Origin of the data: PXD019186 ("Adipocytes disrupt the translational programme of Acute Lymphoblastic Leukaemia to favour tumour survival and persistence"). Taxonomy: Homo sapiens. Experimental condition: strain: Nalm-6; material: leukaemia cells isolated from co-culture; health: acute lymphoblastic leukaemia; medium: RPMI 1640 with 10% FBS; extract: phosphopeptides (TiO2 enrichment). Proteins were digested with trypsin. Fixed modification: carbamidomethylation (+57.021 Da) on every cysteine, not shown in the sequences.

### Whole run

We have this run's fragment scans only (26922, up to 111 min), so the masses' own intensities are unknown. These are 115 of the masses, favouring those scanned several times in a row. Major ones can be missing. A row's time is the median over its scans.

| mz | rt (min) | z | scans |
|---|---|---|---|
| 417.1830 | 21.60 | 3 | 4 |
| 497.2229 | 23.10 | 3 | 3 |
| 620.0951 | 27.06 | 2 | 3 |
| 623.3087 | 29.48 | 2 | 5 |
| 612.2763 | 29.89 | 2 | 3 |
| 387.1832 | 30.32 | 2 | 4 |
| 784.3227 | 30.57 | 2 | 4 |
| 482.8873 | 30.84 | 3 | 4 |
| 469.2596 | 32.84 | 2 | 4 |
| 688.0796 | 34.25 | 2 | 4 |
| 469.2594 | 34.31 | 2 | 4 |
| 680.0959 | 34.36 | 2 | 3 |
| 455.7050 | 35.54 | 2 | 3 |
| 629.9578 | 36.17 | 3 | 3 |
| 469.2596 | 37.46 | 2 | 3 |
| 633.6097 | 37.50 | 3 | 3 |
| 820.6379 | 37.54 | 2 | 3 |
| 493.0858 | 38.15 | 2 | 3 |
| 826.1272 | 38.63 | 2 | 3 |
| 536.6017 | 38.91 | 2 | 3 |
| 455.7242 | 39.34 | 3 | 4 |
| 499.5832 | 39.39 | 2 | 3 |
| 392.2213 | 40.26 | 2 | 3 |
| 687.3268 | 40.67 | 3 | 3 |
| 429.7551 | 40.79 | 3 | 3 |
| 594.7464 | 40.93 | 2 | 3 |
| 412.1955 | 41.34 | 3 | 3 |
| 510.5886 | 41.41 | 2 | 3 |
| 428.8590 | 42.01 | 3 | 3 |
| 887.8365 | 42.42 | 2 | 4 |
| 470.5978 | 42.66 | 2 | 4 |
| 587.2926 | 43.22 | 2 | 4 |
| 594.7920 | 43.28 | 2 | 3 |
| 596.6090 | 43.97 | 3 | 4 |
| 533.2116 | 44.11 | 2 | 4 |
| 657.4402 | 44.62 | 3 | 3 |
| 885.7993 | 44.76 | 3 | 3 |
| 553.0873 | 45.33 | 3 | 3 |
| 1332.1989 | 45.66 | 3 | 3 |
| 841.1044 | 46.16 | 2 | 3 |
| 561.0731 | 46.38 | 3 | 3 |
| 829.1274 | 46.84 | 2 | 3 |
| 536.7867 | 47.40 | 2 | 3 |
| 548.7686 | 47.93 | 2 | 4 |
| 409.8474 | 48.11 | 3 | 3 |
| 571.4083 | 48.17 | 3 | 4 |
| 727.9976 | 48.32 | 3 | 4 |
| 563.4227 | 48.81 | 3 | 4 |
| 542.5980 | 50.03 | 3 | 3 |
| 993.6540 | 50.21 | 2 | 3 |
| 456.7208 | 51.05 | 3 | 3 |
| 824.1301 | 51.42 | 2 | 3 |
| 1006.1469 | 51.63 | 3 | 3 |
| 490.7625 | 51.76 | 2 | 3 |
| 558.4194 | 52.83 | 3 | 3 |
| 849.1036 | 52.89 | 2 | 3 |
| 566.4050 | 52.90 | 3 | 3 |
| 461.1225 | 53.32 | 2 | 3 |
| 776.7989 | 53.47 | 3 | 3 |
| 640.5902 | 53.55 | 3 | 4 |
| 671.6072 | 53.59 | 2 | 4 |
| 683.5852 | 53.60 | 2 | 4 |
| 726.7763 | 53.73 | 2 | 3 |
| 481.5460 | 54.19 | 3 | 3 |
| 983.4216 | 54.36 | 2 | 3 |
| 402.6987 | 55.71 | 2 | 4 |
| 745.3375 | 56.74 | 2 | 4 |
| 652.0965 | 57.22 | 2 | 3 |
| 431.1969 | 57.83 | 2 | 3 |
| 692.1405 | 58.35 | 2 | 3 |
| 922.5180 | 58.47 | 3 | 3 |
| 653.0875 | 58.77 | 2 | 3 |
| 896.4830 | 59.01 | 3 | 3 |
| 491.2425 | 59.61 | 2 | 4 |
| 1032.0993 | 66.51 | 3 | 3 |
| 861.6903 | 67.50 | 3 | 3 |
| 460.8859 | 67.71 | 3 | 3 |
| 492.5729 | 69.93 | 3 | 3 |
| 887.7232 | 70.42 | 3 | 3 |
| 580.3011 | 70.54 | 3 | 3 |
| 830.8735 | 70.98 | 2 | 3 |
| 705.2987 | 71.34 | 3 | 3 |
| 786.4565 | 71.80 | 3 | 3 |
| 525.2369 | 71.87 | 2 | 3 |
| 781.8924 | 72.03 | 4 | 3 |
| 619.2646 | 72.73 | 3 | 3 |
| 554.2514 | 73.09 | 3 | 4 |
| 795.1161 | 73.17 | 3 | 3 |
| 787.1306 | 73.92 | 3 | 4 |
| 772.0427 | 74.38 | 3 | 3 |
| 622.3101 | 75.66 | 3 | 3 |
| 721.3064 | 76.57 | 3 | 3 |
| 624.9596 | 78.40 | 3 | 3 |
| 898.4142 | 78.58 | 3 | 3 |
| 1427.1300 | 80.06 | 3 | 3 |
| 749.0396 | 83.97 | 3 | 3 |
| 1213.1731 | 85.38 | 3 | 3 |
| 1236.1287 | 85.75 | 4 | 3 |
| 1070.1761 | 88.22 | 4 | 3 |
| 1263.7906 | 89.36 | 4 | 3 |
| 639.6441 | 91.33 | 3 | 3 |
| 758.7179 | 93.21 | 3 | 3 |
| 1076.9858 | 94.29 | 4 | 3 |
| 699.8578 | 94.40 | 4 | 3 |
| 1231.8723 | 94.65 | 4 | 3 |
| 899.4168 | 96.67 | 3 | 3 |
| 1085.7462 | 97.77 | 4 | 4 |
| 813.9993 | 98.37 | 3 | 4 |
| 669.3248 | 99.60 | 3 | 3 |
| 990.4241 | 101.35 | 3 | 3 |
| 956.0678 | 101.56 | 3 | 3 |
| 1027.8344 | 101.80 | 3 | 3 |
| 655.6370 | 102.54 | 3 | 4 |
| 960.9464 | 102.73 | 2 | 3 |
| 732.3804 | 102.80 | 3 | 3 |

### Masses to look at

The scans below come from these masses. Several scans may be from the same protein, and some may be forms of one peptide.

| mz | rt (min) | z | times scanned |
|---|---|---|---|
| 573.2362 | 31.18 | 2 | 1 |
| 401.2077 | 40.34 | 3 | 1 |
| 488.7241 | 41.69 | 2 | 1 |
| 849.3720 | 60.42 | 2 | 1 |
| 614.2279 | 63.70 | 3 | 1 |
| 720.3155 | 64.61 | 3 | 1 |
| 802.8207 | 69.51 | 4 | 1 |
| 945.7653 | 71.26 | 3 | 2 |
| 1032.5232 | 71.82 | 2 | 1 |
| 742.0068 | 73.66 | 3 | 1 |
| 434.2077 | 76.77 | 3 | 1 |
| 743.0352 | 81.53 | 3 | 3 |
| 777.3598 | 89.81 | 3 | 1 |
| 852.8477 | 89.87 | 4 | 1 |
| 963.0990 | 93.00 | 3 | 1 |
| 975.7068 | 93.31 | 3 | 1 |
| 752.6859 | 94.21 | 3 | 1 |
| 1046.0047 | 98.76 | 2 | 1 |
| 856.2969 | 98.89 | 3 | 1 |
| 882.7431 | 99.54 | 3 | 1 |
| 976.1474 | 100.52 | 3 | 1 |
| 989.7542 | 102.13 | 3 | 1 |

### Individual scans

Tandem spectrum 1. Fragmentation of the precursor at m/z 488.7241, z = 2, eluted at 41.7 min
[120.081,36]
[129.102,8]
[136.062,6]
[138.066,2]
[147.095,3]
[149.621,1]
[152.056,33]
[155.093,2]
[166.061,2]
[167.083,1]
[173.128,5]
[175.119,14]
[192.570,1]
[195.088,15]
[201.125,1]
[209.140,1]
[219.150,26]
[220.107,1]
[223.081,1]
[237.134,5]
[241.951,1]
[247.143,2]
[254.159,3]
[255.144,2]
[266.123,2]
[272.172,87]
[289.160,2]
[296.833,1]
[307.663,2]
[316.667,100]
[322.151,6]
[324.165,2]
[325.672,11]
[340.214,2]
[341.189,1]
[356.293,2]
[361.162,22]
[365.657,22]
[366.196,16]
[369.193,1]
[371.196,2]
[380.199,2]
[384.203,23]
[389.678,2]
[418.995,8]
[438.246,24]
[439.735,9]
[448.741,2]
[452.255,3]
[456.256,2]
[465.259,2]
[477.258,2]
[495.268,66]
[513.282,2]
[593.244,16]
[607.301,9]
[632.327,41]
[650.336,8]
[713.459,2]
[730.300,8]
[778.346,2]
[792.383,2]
Proposed peptide: FVHGPS(ph)PR (confidence 0.99)
From: Zinc finger CCCH domain-containing protein 13 (ZC3H13, Q5T200)
Ions assigned:
m/z 120.081: Imm-F
m/z 175.119: y1
m/z 195.088: internal-HG
m/z 209.140: internal-VH-CO
m/z 219.150: a2
m/z 237.134: internal-VH
m/z 247.143: b2
m/z 254.159: y2-H2O
m/z 255.144: y2-NH3
m/z 272.172: y2
m/z 316.667: y6-H3PO4 2+
m/z 341.189: y3-H3PO4
m/z 365.657: y6 2+
m/z 366.196: b3-H2O
m/z 384.203: b3
m/z 438.246: y4-H3PO4
m/z 439.735: precursor-H3PO4 2+
m/z 495.268: y5-H3PO4
m/z 593.244: y5
m/z 607.301: b6-H3PO4
m/z 632.327: y6-H3PO4
m/z 730.300: y6

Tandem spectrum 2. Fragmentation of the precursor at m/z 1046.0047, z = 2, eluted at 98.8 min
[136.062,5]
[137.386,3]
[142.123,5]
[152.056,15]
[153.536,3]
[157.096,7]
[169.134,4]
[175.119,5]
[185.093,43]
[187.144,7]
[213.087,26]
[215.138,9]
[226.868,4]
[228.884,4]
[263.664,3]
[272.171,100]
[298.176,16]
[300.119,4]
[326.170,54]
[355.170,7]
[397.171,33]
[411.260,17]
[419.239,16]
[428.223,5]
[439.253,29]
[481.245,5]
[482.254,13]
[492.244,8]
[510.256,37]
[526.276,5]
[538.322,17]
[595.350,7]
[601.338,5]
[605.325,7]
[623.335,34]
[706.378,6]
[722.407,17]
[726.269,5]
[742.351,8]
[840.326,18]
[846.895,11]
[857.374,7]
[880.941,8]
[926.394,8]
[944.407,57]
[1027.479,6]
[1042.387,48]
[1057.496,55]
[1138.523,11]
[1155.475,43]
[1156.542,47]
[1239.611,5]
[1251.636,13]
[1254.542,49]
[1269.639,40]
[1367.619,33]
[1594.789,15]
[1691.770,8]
Proposed peptide: LTPSPDIIVLSDNEASS(ph)PR (confidence 0.90) / LTPSPDIIVLSDNEAS(ph)SPR (confidence 0.05)
From: Transcriptional repressor p66-beta (GATAD2B, Q8WXI9)
Ions assigned for the first candidate:
m/z 157.096: internal-PS-CO
m/z 175.119: y1
m/z 185.093: internal-PS
m/z 187.144: a2
m/z 213.087: internal-PD
m/z 215.138: b2
m/z 272.171: y2
m/z 300.119: internal-SPD
m/z 326.170: internal-PDI
m/z 397.171: internal-PSPD
m/z 428.223: y4-H3PO4
m/z 439.253: internal-PDII
m/z 510.256: internal-PSPDI
m/z 538.322: internal-PDIIV
m/z 623.335: internal-PSPDII
m/z 706.378: b7-H2O
m/z 726.269: y6
m/z 742.351: y7-H3PO4
m/z 840.326: y7
m/z 846.895: y15 2+
m/z 857.374: y8-H3PO4
m/z 944.407: y9-H3PO4
m/z 1042.387: y9
m/z 1057.496: y10-H3PO4
m/z 1155.475: y10
m/z 1156.542: y11-H3PO4
m/z 1254.542: y11
m/z 1269.639: y12-H3PO4
m/z 1367.619: y12
m/z 1594.789: y15-H3PO4

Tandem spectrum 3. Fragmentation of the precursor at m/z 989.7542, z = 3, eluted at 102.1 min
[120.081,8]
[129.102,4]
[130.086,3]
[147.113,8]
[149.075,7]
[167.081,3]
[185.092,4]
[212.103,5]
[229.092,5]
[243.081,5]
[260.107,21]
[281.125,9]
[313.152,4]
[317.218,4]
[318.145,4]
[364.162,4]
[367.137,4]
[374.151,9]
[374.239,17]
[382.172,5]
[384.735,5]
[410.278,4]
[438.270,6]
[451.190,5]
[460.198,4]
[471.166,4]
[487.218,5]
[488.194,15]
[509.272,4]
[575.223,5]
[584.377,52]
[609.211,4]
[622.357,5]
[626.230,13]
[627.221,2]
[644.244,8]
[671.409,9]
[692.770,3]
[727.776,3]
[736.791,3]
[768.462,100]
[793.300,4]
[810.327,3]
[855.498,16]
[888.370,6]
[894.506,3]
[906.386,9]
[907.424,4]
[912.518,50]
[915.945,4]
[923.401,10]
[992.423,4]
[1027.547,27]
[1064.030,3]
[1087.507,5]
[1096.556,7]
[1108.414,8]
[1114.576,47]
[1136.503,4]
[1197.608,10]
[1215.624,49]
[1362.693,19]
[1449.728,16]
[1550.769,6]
Proposed peptide: MQNNSS(ph)PSIS(ph)PNTSFTSDGSPSPLGGIK (confidence 0.85) / MQNNSSPS(ph)IS(ph)PNTSFTSDGSPSPLGGIK (confidence 0.15)
From: 5'-3' exoribonuclease 2 (XRN2, Q9H0D6)
Ions assigned for the first candidate:
m/z 120.081: Imm-F
m/z 129.102: y1-H2O
m/z 130.086: y1-NH3
m/z 147.113: y1
m/z 167.081: internal-PS-H2O
m/z 185.092: internal-PS
m/z 212.103: internal-PN
m/z 229.092: internal-NN
m/z 243.081: b2-NH3
m/z 260.107: b2
m/z 313.152: internal-PNT
m/z 317.218: y3
m/z 374.151: b3
m/z 374.239: y4
m/z 384.735: y8 2+
m/z 438.270: internal-PLGGI
m/z 460.198: a4
m/z 471.166: b4-NH3
m/z 488.194: b4
m/z 509.272: internal-PSPLGG
m/z 575.223: b5
m/z 584.377: y6
m/z 644.244: b6-H3PO4
m/z 671.409: y7
m/z 768.462: y8
m/z 855.498: y9
m/z 894.506: y10-H2O
m/z 912.518: y10
m/z 915.945: y19-H3PO4 2+
m/z 1027.547: y11
m/z 1096.556: y12-H2O
m/z 1108.414: b10-H3PO4
m/z 1114.576: y12
m/z 1197.608: y13-H2O
m/z 1215.624: y13
m/z 1362.693: y14
m/z 1449.728: y15
m/z 1550.769: y16

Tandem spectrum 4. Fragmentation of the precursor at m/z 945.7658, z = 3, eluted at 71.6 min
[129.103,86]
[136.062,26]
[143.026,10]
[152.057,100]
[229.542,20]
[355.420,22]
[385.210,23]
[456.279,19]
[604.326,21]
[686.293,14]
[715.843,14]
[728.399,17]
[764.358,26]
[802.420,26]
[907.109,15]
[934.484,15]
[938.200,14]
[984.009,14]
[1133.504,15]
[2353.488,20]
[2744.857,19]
Proposed peptide: VKVEPADSVESS(ph)PPSITHS(ph)PQNELK (confidence 0.50) / VKVEPADS(ph)VESSPPSITHS(ph)PQNELK (confidence 0.25) / VKVEPADSVES(ph)SPPSITHS(ph)PQNELK (confidence 0.10)
From: Zinc finger protein 800 (ZNF800, Q2TB10)
Ions assigned for the first candidate:
m/z 129.103: y1-H2O
m/z 456.279: b4
m/z 715.843: y12 2+
m/z 728.399: y6
m/z 764.358: y13 2+
m/z 934.484: y8-H3PO4
m/z 1133.504: y9

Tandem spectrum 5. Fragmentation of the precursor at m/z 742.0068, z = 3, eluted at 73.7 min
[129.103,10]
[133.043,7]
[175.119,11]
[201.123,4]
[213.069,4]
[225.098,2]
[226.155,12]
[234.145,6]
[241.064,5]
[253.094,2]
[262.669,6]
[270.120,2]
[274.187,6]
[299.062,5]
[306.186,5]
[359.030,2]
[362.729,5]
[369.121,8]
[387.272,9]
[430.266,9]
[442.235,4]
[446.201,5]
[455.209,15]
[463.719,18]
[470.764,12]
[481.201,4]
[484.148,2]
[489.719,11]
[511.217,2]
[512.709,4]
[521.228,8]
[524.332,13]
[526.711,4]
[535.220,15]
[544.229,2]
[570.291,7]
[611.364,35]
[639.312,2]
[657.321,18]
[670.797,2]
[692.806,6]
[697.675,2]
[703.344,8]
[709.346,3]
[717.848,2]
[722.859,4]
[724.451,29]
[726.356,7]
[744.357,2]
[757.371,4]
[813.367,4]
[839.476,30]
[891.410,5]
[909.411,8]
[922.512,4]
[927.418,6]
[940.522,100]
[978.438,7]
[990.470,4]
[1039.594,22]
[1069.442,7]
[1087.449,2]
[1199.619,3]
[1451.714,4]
Proposed peptide: KPTDGASSS(ph)NCVTDISHLVR (confidence 0.80) / KPTDGASS(ph)SNCVTDISHLVR (confidence 0.15)
From: Nuclear autoantigenic sperm protein (NASP, P49321)
Ions assigned for the first candidate:
m/z 133.043: Imm-C(cam)
m/z 175.119: y1
m/z 201.123: internal-VT
m/z 225.098: internal-SH
m/z 226.155: b2
m/z 262.669: y4 2+
m/z 274.187: y2
m/z 306.186: y5 2+
m/z 362.729: y6 2+
m/z 387.272: y3
m/z 442.235: b4
m/z 470.764: y8 2+
m/z 524.332: y4
m/z 544.229: b11-H3PO4 2+
m/z 570.291: b6
m/z 611.364: y5
m/z 639.312: b7-H2O
m/z 657.321: b7
m/z 709.346: precursor-H3PO4 3+
m/z 724.451: y6
m/z 744.357: b8
m/z 813.367: b9-H3PO4
m/z 839.476: y7
m/z 922.512: y8-H2O
m/z 927.418: b10-H3PO4
m/z 940.522: y8
m/z 1039.594: y9
m/z 1087.449: b11-H3PO4
m/z 1199.619: y10

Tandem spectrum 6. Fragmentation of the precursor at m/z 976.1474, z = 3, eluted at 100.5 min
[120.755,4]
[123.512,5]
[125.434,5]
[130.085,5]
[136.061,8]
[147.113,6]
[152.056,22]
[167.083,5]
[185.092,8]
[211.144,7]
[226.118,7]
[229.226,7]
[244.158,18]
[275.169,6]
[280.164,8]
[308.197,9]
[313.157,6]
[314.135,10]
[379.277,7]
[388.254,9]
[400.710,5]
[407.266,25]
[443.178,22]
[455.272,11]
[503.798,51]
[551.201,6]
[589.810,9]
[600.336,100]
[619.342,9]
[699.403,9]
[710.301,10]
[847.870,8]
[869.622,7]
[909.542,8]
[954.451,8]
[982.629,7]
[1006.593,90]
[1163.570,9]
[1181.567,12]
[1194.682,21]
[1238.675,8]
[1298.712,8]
Proposed peptide: SPEEPSTPGTVVSS(ph)PSISTPPIVPDIQK (confidence 0.50) / SPEEPSTPGTVVSSPS(ph)ISTPPIVPDIQK (confidence 0.15) / SPEEPSTPGTVVS(ph)SPSISTPPIVPDIQK (confidence 0.10) / SPEEPST(ph)PGTVVSSPSISTPPIVPDIQK (confidence 0.05)
From: Pre-mRNA cleavage complex 2 protein Pcf11 (PCF11, O94913)
Ions assigned for the first candidate:
m/z 130.085: y1-NH3
m/z 147.113: y1
m/z 167.083: b2-H2O
m/z 185.092: b2
m/z 211.144: internal-PI
m/z 275.169: y2
m/z 308.197: internal-PPI
m/z 314.135: b3
m/z 388.254: y3
m/z 407.266: internal-PPIV
m/z 443.178: b4
m/z 455.272: y8 2+
m/z 503.798: y9 2+
m/z 600.336: y5
m/z 619.342: internal-PPIVPD
m/z 699.403: y6
m/z 710.301: b7-H2O
m/z 909.542: y8
m/z 1006.593: y9
m/z 1163.570: b12-H2O
m/z 1181.567: b12
m/z 1194.682: y11

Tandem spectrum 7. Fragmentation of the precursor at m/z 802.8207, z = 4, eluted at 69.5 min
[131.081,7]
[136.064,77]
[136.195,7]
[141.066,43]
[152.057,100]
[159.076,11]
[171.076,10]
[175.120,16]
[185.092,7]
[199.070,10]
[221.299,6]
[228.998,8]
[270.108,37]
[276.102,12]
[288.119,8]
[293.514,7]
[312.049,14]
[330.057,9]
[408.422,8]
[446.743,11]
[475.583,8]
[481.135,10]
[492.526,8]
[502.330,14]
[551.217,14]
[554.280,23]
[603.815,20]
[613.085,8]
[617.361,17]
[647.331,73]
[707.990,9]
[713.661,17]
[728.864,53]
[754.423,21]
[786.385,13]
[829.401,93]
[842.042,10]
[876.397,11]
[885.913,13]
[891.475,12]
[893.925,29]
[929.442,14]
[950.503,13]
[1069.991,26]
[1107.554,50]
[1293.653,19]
Proposed peptide: GTEPS(ph)TDGETS(ph)EAESNYSVSEHHDTILR (confidence 0.20) / GTEPST(ph)DGETS(ph)EAESNYSVSEHHDTILR (confidence 0.15) / GTEPSTDGET(ph)S(ph)EAESNYSVSEHHDTILR (confidence 0.15) / GTEPS(ph)TDGET(ph)SEAESNYSVSEHHDTILR (confidence 0.15)
From: Deoxynucleotidyltransferase terminal-interacting protein 2 (DNTTIP2, Q5QJE6), if the peptide is right
Ions assigned for the first candidate:
m/z 131.081: a2
m/z 141.066: b2-H2O
m/z 159.076: b2
m/z 175.120: y1
m/z 270.108: b3-H2O
m/z 288.119: b3
m/z 481.135: internal-PS(ph)TD
m/z 502.330: y4
m/z 554.280: y9 2+
m/z 603.815: y10 2+
m/z 617.361: y5
m/z 647.331: y11 2+
m/z 728.864: y12 2+
m/z 754.423: y6
m/z 829.401: y14 2+
m/z 891.475: y7
m/z 893.925: y15 2+
m/z 929.442: y16 2+
m/z 1107.554: y9
m/z 1293.653: y11

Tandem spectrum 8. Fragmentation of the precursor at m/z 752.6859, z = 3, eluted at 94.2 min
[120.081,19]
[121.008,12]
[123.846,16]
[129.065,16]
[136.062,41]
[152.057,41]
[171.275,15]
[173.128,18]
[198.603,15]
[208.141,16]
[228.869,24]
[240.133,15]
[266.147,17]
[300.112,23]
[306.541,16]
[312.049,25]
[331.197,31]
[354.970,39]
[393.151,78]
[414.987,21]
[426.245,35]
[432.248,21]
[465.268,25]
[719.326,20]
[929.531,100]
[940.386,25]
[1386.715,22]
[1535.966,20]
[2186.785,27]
Proposed peptide: DSMNATSTPAALS(ph)PSVLTTPSK (confidence 0.40) / DSMNATST(ph)PAALSPSVLTTPSK (confidence 0.10)
From: Protein HIRA (HIRA, P54198), if the peptide is right
Ions assigned for the first candidate:
m/z 240.133: internal-PAA
m/z 331.197: y3
m/z 432.248: y4
m/z 465.268: y9 2+
m/z 929.531: y9

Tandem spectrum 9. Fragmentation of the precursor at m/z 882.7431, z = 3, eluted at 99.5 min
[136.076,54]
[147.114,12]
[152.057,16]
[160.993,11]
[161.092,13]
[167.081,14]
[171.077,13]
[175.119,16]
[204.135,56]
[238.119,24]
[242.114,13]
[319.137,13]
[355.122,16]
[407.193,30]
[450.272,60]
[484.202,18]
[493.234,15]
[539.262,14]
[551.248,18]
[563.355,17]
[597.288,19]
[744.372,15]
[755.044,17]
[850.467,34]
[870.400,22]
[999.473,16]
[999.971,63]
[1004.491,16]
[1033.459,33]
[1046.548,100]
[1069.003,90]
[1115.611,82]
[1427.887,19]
Proposed peptide: YGGPPPDSVYSGQQPS(ph)VGTEIFVGK (confidence 0.90)
From: Heterogeneous nuclear ribonucleoprotein Q (SYNCRIP, O60506)
Ions assigned:
m/z 136.076: Imm-Y
m/z 147.114: y1
m/z 204.135: y2
m/z 407.193: internal-PPPD
m/z 450.272: y4
m/z 563.355: y5
m/z 850.467: y8
m/z 870.400: b9
m/z 1033.459: b10
m/z 1115.611: y11-H3PO4

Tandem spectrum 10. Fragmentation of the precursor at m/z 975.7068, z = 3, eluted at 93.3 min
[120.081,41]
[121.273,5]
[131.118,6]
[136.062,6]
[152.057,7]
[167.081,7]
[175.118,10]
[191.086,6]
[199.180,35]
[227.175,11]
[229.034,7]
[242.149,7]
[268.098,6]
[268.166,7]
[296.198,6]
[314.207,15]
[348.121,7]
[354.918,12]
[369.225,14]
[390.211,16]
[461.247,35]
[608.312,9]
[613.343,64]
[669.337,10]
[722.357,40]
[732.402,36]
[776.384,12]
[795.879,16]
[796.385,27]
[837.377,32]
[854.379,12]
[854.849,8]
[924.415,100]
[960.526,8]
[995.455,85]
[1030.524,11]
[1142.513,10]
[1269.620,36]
Proposed peptide: LISMETSSSSDDSCDS(ph)FASDNFANTR at M+1 (confidence 0.20) / LISMETSSSSDDS(ph)CDSFASDNFANTR at M+1 (confidence 0.15) / LISMETS(ph)SSSDDSCDSFASDNFANTR at M+1 (confidence 0.10) / LISMETSS(ph)SSDDSCDSFASDNFANTR at M+1 (confidence 0.10)
From: Cell division cycle-associated protein 7 (CDCA7, Q9BWT1), if the peptide is right
Ions assigned for the first candidate:
m/z 120.081: Imm-F
m/z 175.118: y1
m/z 199.180: a2
m/z 227.175: b2
m/z 296.198: b3-H2O
m/z 314.207: b3
m/z 348.121: internal-SME
m/z 390.211: y3
m/z 461.247: y4
m/z 608.312: y5
m/z 722.357: y6
m/z 837.377: y7
m/z 924.415: y8
m/z 995.455: y9
m/z 1142.513: y10

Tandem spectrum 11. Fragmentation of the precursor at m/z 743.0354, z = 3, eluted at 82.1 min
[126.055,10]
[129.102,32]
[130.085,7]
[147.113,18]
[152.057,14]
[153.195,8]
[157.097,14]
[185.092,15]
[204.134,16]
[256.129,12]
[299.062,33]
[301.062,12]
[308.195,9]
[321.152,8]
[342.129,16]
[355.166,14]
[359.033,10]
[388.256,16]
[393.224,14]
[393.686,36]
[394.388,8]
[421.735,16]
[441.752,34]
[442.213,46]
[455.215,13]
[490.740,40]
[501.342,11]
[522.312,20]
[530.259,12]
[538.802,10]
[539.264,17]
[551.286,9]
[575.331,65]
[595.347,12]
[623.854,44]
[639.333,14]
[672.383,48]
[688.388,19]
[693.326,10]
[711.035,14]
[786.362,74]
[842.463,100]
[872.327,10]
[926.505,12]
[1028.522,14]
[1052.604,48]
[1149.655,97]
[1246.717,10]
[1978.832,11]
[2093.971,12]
Proposed peptide: KGPRT(ph)PS(ph)PPPPIPEDIALGK (confidence 0.99)
From: Zinc finger CCCH domain-containing protein 13 (ZC3H13, Q5T200)
Ions assigned:
m/z 129.102: y1-H2O
m/z 130.085: y1-NH3
m/z 147.113: y1
m/z 204.134: y2
m/z 308.195: internal-PPI
m/z 342.129: internal-PED
m/z 388.256: y4
m/z 393.686: b7-H3PO4 2+
m/z 421.735: y8 2+
m/z 442.213: b8-H3PO4 2+
m/z 455.215: internal-IPED
m/z 490.740: b9-H3PO4 2+
m/z 501.342: y5
m/z 522.312: b5-H3PO4
m/z 539.264: b10-H3PO4 2+
m/z 575.331: y11 2+
m/z 623.854: y12 2+
m/z 639.333: internal-PEDIAL
m/z 672.383: y13 2+
m/z 693.326: b12 2+
m/z 786.362: b7-H3PO4
m/z 842.463: y8
m/z 1052.604: y10
m/z 1149.655: y11
m/z 1246.717: y12

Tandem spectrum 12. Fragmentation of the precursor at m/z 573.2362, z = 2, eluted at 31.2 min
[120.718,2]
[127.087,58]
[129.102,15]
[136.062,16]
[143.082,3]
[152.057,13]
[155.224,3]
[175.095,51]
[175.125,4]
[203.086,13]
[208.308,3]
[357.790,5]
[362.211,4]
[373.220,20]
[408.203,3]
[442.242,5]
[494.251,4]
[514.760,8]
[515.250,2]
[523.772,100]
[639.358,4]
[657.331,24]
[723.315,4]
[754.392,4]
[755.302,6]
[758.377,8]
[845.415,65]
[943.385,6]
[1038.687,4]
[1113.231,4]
Proposed peptide: AMSTSQS(ph)PTR (confidence 0.95)
From: Zinc finger protein with KRAB and SCAN domains 8 (ZKSCAN8, Q15776)
Ions assigned:
m/z 203.086: b2
m/z 373.220: y3
m/z 442.242: y4-H3PO4
m/z 657.331: y6-H3PO4
m/z 755.302: y6
m/z 758.377: y7-H3PO4
m/z 845.415: y8-H3PO4
m/z 943.385: y8

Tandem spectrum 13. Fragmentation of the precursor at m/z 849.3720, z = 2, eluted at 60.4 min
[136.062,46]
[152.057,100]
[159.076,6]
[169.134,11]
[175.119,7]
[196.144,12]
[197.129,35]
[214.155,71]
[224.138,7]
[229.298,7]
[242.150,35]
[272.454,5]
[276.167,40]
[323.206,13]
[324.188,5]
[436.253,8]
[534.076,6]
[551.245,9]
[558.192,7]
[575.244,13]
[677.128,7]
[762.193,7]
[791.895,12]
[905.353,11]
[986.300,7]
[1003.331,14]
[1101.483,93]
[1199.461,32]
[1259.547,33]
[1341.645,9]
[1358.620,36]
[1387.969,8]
Proposed peptide: QIVGTPVNSEDS(ph)DTR (confidence 0.98)
From: Deoxynucleotidyltransferase terminal-interacting protein 2 (DNTTIP2, Q5QJE6)
Ions assigned:
m/z 159.076: internal-GT
m/z 169.134: internal-PV-CO
m/z 175.119: y1
m/z 197.129: internal-PV
m/z 214.155: a2
m/z 224.138: b2-H2O
m/z 242.150: b2
m/z 276.167: y2
m/z 323.206: b3-H2O
m/z 551.245: y10-H3PO4 2+
m/z 558.192: y4
m/z 575.244: y5-H3PO4
m/z 905.353: y8-H3PO4
m/z 1003.331: y8
m/z 1101.483: y10-H3PO4
m/z 1199.461: y10
m/z 1259.547: y12-H3PO4
m/z 1358.620: y13-H3PO4

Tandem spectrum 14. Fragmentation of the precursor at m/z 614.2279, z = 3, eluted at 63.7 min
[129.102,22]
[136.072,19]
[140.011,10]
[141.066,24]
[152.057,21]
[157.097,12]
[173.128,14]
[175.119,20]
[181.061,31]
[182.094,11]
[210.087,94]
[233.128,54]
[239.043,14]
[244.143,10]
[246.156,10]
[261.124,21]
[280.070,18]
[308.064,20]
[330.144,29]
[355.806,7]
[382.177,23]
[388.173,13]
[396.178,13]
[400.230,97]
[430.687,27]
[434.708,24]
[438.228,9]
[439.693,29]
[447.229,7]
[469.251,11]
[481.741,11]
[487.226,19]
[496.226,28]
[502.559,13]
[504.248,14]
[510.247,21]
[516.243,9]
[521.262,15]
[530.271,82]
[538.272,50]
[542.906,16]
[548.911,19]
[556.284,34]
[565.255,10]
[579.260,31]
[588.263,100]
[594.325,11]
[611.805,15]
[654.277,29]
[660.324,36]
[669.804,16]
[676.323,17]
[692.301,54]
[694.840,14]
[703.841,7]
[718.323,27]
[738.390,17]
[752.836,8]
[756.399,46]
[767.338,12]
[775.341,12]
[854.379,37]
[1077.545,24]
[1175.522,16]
Proposed peptide: S(ph)AS(ph)PYPSHSLSS(ph)PQR (confidence 0.95)
From: Zinc finger CCCH domain-containing protein 13 (ZC3H13, Q5T200)
Ions assigned:
m/z 140.011: a1
m/z 141.066: b2-H3PO4
m/z 175.119: y1
m/z 239.043: b2
m/z 308.064: b3-H3PO4
m/z 400.230: y3
m/z 447.229: y8-H3PO4 2+
m/z 469.251: y4-H3PO4
m/z 496.226: y8 2+
m/z 556.284: y5-H3PO4
m/z 579.260: y10-H2O 2+
m/z 588.263: y10 2+
m/z 718.323: y12 2+
m/z 752.836: y13-H3PO4 2+
m/z 756.399: y7-H3PO4
m/z 767.338: y6
m/z 854.379: y7
m/z 1077.545: y10-H3PO4
m/z 1175.522: y10

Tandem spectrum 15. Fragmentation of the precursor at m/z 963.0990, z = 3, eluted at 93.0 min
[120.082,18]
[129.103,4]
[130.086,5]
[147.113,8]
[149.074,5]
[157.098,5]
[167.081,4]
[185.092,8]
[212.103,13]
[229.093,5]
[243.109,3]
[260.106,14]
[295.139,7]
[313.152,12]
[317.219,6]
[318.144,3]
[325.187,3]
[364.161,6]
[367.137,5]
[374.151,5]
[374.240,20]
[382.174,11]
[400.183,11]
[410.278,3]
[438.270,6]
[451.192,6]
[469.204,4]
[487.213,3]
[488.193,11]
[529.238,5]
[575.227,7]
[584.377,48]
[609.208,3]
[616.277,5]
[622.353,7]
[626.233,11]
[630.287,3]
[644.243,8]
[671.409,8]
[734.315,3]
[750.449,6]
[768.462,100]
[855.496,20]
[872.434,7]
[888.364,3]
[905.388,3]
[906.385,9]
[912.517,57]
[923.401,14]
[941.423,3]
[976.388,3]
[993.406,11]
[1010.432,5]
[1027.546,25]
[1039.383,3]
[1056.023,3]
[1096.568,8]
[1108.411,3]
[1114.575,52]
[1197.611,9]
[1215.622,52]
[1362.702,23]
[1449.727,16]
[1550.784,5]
Relative to scan 3, this peptide measures about 79.97 Da lighter. The peaks in common include that scan's y9, y10, y11, y12, y13, y14, y15 and y16.
Proposed peptide: MQNNSS(ph)PSISPNTSFTSDGSPSPLGGIK (confidence 0.70) / MQNNSSPSIS(ph)PNTSFTSDGSPSPLGGIK (confidence 0.15) / MQNNSSPS(ph)ISPNTSFTSDGSPSPLGGIK (confidence 0.10)
From: 5'-3' exoribonuclease 2 (XRN2, Q9H0D6)
Ions assigned for the first candidate:
m/z 120.082: Imm-F
m/z 129.103: y1-H2O
m/z 130.086: y1-NH3
m/z 147.113: y1
m/z 157.098: internal-PS-CO
m/z 167.081: internal-PS-H2O
m/z 185.092: internal-PS
m/z 212.103: internal-PN
m/z 229.093: internal-NN
m/z 243.109: internal-QN
m/z 260.106: b2
m/z 295.139: internal-PNT-H2O
m/z 313.152: internal-PNT
m/z 317.219: y3
m/z 325.187: internal-PLGG
m/z 374.151: b3
m/z 374.240: y4
m/z 400.183: internal-SPNT
m/z 438.270: internal-PLGGI
m/z 488.193: b4
m/z 575.227: b5
m/z 584.377: y6
m/z 644.243: b6-H3PO4
m/z 671.409: y7
m/z 750.449: y8-H2O
m/z 768.462: y8
m/z 855.496: y9
m/z 872.434: y18-H2O 2+
m/z 912.517: y10
m/z 941.423: b9-H3PO4
m/z 1027.546: y11
m/z 1039.383: b9
m/z 1096.568: y12-H2O
m/z 1108.411: b10-H2O
m/z 1114.575: y12
m/z 1197.611: y13-H2O
m/z 1215.622: y13
m/z 1362.702: y14
m/z 1449.727: y15
m/z 1550.784: y16

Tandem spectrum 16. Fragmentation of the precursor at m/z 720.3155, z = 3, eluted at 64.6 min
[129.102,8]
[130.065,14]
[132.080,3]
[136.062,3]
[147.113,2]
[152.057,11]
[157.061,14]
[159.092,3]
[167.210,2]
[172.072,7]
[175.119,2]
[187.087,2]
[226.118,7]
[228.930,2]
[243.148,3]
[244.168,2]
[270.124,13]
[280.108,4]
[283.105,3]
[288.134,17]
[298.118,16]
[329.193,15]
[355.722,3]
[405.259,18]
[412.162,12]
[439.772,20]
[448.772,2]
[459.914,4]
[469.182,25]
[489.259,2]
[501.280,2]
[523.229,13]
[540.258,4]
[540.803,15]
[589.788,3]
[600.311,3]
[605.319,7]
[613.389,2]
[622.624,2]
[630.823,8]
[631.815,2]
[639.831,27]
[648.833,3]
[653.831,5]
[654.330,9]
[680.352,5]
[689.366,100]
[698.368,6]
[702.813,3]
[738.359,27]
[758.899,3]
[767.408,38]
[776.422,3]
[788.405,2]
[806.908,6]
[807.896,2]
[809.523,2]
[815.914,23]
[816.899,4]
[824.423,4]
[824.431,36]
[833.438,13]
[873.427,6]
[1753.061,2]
Proposed peptide: EWNGVVS(ph)ESDS(ph)PVKRPGR (confidence 0.70) / EWNGVVS(ph)ES(ph)DSPVKRPGR (confidence 0.25)
From: DNA ligase 1 (LIG1, P18858)
Ions assigned for the first candidate:
m/z 159.092: Imm-W
m/z 175.119: y1
m/z 243.148: y4 2+
m/z 288.134: a2
m/z 298.118: b2-H2O
m/z 329.193: y3
m/z 405.259: y7 2+
m/z 412.162: b3-H2O
m/z 439.772: y8-H3PO4 2+
m/z 469.182: b4-H2O
m/z 540.803: y10-H3PO4 2+
m/z 589.788: y10 2+
m/z 605.319: y11-H3PO4 2+
m/z 613.389: y5
m/z 738.359: y13-H3PO4 2+
m/z 873.427: y16-H3PO4 2+

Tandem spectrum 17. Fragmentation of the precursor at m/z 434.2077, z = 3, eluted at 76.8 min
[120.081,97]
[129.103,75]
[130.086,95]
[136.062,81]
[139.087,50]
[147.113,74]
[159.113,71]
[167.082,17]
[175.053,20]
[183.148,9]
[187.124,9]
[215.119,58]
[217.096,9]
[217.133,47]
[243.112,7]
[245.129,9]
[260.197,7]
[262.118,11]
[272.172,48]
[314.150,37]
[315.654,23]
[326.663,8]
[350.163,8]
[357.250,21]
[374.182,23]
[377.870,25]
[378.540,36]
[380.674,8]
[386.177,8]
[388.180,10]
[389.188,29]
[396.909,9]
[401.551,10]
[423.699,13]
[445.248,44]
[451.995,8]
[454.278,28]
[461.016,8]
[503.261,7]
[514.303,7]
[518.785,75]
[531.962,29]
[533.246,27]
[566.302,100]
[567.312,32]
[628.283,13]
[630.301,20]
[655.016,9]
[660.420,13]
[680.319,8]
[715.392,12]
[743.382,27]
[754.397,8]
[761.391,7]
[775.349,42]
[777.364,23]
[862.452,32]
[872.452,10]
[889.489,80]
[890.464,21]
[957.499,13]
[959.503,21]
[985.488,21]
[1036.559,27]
Proposed peptide: S(ph)PFNDRFPLK (confidence 0.99)
From: Pre-mRNA cleavage complex 2 protein Pcf11 (PCF11, O94913)
Ions assigned:
m/z 120.081: Imm-F
m/z 129.103: y1-H2O
m/z 130.086: y1-NH3
m/z 147.113: y1
m/z 167.082: b2-H3PO4
m/z 260.197: y2
m/z 314.150: b3-H3PO4
m/z 350.163: b6-H3PO4 2+
m/z 357.250: y3
m/z 378.540: y9 3+
m/z 386.177: internal-NDR
m/z 401.551: precursor-H3PO4 3+
m/z 423.699: b7-H3PO4 2+
m/z 445.248: y7 2+
m/z 518.785: y8 2+
m/z 533.246: internal-FNDR
m/z 567.312: y9 2+
m/z 630.301: internal-PFNDR
m/z 660.420: y5
m/z 777.364: internal-PFNDRF
m/z 889.489: y7
m/z 1036.559: y8

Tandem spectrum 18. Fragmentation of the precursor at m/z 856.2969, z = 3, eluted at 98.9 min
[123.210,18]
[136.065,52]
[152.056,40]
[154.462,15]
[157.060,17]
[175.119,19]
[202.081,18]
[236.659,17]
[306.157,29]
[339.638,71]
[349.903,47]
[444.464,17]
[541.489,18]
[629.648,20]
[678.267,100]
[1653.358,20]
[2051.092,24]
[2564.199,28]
Proposed peptide: SNS(ph)SYLGSDEMGS(ph)GDELPCDMR (confidence 0.10) / SNSS(ph)YLGSDEMGS(ph)GDELPCDMR (confidence 0.10) / SNSSYLGS(ph)DEMGS(ph)GDELPCDMR (confidence 0.05) / SNSSY(ph)LGSDEMGS(ph)GDELPCDMR (confidence 0.05)
From: Phosphatidylinositol 3,4,5-trisphosphate-dependent Rac exchanger 1 protein (PREX1, Q8TCU6), if the peptide is right
Ions assigned for the first candidate:
m/z 175.119: y1
m/z 202.081: b2
m/z 306.157: y2
m/z 339.638: y5 2+
m/z 678.267: y5

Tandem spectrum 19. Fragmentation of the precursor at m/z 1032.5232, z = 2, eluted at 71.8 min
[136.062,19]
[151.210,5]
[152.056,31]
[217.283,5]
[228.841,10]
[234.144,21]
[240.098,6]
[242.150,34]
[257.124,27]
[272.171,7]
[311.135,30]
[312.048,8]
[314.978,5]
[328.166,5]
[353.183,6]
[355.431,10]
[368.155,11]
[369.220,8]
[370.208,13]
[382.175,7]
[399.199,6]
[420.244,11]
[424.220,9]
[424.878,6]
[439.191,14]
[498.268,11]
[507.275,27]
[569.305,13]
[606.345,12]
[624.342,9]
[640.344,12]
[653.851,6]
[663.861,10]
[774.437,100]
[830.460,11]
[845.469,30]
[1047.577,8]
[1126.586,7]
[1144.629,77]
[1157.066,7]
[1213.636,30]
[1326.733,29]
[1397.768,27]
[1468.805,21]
Proposed peptide: LQQQAALS(ph)PTTAPAVSSVSK (confidence 0.99)
From: Transcriptional repressor p66-beta (GATAD2B, Q8WXI9)
Ions assigned:
m/z 234.144: y2
m/z 242.150: b2
m/z 257.124: internal-QQ
m/z 353.183: b3-NH3
m/z 370.208: b3
m/z 399.199: internal-QQAA
m/z 420.244: y4
m/z 498.268: b4
m/z 507.275: y5
m/z 569.305: b5
m/z 606.345: y6
m/z 640.344: b6
m/z 663.861: y14-H3PO4 2+
m/z 774.437: y8
m/z 845.469: y9
m/z 1047.577: y11
m/z 1144.629: y12
m/z 1213.636: y13-H3PO4
m/z 1326.733: y14-H3PO4
m/z 1397.768: y15-H3PO4
m/z 1468.805: y16-H3PO4

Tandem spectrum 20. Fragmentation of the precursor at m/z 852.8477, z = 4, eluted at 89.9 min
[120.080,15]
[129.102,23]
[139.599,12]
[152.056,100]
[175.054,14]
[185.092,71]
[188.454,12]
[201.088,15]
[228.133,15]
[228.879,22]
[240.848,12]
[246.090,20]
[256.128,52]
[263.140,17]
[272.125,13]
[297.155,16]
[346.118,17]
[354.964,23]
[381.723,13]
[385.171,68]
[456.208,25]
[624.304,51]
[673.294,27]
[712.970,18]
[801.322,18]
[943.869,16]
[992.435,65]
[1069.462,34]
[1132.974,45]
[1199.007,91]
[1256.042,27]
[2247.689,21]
Proposed peptide: (ac)-AAAEAANCIMEVS(ph)CGQAESSEKPNAEDMTSK (confidence 0.25) / (ac)-AAAEAANCIMEVSCGQAES(ph)SEKPNAEDMTSK (confidence 0.20) / (ac)-AAAEAANCIMEVSCGQAESS(ph)EKPNAEDMTSK (confidence 0.15)
From: Isoform 3 of Protein arginine N-methyltransferase 1 (PRMT1, Q99873-3) (or a close relative), if the peptide is right
Ions assigned for the first candidate:
m/z 129.102: y1-H2O
m/z 185.092: b2
m/z 201.088: internal-AE
m/z 228.133: a3
m/z 256.128: b3
m/z 272.125: internal-AAE
m/z 346.118: internal-ANC
m/z 385.171: b4
m/z 456.208: b5
m/z 801.322: b8
m/z 992.435: y9
m/z 1199.007: y22-H3PO4 2+

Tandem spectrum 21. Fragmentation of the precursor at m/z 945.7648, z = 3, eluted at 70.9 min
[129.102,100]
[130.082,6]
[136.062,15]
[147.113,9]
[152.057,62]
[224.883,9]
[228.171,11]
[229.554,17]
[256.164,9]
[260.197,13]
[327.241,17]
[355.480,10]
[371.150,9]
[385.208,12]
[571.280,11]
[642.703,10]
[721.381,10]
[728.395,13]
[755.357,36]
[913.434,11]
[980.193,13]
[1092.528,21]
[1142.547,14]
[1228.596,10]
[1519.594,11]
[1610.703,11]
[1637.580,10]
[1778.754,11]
Proposed peptide: VKVEPADSVESSPPS(ph)ITHS(ph)PQNELK (confidence 0.40) / VKVEPADSVESSPPSIT(ph)HS(ph)PQNELK (confidence 0.25) / VKVEPADSVESS(ph)PPSITHS(ph)PQNELK (confidence 0.05) / VKVEPADSVESSPPS(ph)IT(ph)HSPQNELK (confidence 0.05)
From: Zinc finger protein 800 (ZNF800, Q2TB10), if the peptide is right
Ions assigned for the first candidate:
m/z 129.102: y1-H2O
m/z 147.113: y1
m/z 228.171: b2
m/z 260.197: y2
m/z 327.241: b3
m/z 721.381: b7-H2O
m/z 728.395: y6
m/z 755.357: y13-H3PO4 2+
m/z 1228.596: b12

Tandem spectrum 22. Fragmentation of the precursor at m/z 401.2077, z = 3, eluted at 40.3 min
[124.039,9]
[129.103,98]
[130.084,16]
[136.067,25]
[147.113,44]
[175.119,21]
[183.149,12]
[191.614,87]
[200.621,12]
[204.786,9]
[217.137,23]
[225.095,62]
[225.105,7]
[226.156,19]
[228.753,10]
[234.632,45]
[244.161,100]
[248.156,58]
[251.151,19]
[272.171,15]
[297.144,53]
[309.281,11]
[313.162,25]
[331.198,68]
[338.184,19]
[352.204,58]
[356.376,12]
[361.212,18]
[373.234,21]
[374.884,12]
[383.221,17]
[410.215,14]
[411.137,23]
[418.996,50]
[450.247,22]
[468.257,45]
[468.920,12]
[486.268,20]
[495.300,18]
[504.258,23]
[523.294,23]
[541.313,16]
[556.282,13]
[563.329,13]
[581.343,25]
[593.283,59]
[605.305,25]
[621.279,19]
Proposed peptide: SRS(ph)PIIHSPK (confidence 0.70) / S(ph)RSPIIHSPK (confidence 0.25)
From: Pre-mRNA cleavage complex 2 protein Pcf11 (PCF11, O94913)
Ions assigned for the first candidate:
m/z 129.103: y1-H2O
m/z 130.084: y1-NH3
m/z 147.113: y1
m/z 226.156: y2-H2O
m/z 234.632: y4 2+
m/z 313.162: b3-H3PO4
m/z 331.198: y3
m/z 338.184: internal-IHS
m/z 410.215: b4-H3PO4
m/z 411.137: b3
m/z 450.247: y4-H2O
m/z 468.257: y4
m/z 523.294: b5-H3PO4
m/z 563.329: y5-H2O
m/z 581.343: y5
m/z 593.283: a5
m/z 621.279: b5

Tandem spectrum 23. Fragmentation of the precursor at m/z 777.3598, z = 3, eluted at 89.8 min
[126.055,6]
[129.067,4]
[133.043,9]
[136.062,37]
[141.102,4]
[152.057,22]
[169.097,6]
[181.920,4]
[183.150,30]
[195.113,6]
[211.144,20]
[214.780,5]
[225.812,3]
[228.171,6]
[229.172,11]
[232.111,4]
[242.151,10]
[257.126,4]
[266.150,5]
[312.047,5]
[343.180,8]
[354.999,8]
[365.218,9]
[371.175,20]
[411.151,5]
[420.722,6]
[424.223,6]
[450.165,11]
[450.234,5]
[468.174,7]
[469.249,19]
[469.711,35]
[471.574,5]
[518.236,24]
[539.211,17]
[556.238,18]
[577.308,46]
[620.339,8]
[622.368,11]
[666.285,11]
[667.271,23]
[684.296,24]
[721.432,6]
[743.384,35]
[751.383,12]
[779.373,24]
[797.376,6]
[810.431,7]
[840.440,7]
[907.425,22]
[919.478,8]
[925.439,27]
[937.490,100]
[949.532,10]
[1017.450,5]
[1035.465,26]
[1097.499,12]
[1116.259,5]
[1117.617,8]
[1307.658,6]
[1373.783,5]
Proposed peptide: QPDSGAQIQPLCPPPS(ph)PGTFR (confidence 0.90)
From: Isoform 3 of Protein Niban 3 (NIBAN3, Q86XR2-3) (or a close relative)
Ions assigned:
m/z 129.067: internal-GA
m/z 133.043: Imm-C(cam)
m/z 183.150: internal-PL-CO
m/z 195.113: internal-PP
m/z 211.144: internal-PL
m/z 242.151: internal-QI
m/z 257.126: internal-GAQ
m/z 371.175: internal-PLC
m/z 411.151: b4-NH3
m/z 420.722: y8-H3PO4 2+
m/z 468.174: b5-NH3
m/z 469.249: y9-H3PO4 2+
m/z 469.711: y8 2+
m/z 518.236: y9 2+
m/z 539.211: b6-NH3
m/z 556.238: b6
m/z 577.308: y5
m/z 666.285: b7-H2O
m/z 667.271: b7-NH3
m/z 684.296: b7
m/z 743.384: y7-H3PO4
m/z 779.373: b8-H2O
m/z 797.376: b8
m/z 840.440: y8-H3PO4
m/z 907.425: b9-H2O
m/z 925.439: b9
m/z 937.490: y9-H3PO4
m/z 1017.450: y9-H2O
m/z 1035.465: y9
m/z 1307.658: y12-H3PO4

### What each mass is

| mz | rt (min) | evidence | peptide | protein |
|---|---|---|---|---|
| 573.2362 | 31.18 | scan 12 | AMSTSQS(ph)PTR | ZKSCAN8 |
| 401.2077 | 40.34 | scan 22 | SRS(ph)PIIHSPK (site uncertain) | PCF11 |
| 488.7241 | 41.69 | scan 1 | FVHGPS(ph)PR | ZC3H13 |
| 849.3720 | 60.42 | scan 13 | QIVGTPVNSEDS(ph)DTR | DNTTIP2 |
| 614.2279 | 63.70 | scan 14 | S(ph)AS(ph)PYPSHSLSS(ph)PQR | ZC3H13 |
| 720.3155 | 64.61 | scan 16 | EWNGVVS(ph)ESDS(ph)PVKRPGR (site uncertain) | LIG1 |
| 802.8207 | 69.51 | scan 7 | GTEPS(ph)TDGETS(ph)EAESNYSVSEHHDTILR (only a guess) | DNTTIP2, if the peptide is right |
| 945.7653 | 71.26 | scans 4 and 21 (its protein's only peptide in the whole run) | VKVEPADSVESS(ph)PPSITHS(ph)PQNELK (site uncertain) | ZNF800 (rests on one peptide) |
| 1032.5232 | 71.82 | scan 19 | LQQQAALS(ph)PTTAPAVSSVSK | GATAD2B |
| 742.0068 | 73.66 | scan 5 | KPTDGASSS(ph)NCVTDISHLVR (site uncertain) | NASP |
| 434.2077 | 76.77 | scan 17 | S(ph)PFNDRFPLK | PCF11 |
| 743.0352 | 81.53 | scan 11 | KGPRT(ph)PS(ph)PPPPIPEDIALGK | ZC3H13 |
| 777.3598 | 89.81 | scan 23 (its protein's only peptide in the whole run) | QPDSGAQIQPLCPPPS(ph)PGTFR | NIBAN3 (or a close relative) (rests on one peptide) |
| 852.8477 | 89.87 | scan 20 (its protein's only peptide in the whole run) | (ac)-AAAEAANCIMEVS(ph)CGQAESSEKPNAEDMTSK (only a guess) | PRMT1 (or a close relative), if the peptide is right (rests on one peptide) |
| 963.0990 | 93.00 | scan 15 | MQNNSS(ph)PSISPNTSFTSDGSPSPLGGIK (site uncertain) | XRN2 |
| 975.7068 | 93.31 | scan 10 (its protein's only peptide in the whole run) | LISMETSSSSDDSCDS(ph)FASDNFANTR at M+1 (only a guess) | CDCA7, if the peptide is right (rests on one peptide) |
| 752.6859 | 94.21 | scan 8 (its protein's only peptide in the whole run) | DSMNATSTPAALS(ph)PSVLTTPSK (only a guess) | HIRA, if the peptide is right (rests on one peptide) |
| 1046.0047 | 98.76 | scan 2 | LTPSPDIIVLSDNEASS(ph)PR (site uncertain) | GATAD2B |
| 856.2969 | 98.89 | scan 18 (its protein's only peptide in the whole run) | SNS(ph)SYLGSDEMGS(ph)GDELPCDMR (only a guess) | PREX1, if the peptide is right (rests on one peptide) |
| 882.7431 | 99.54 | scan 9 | YGGPPPDSVYSGQQPS(ph)VGTEIFVGK | SYNCRIP |
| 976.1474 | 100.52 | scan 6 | SPEEPSTPGTVVSS(ph)PSISTPPIVPDIQK (site uncertain) | PCF11 |
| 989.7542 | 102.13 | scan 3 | MQNNSS(ph)PSIS(ph)PNTSFTSDGSPSPLGGIK (site uncertain) | XRN2 |

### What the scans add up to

- Scans 1, 11 and 14: 3 peptides of Zinc finger CCCH domain-containing protein 13 (ZC3H13, Q5T200). These scans cover residues 59-66, 259-278 and 370-384 of its 1668 residues.
- Scans 2 and 19: 2 peptides of Transcriptional repressor p66-beta (GATAD2B, Q8WXI9). These scans cover residues 119-137 and 479-498 of its 593 residues.
- Scans 6, 17 and 22: 3 peptides of Pre-mRNA cleavage complex 2 protein Pcf11 (PCF11, O94913). These scans cover residues 169-196, 487-496 and 705-714 of its 1555 residues.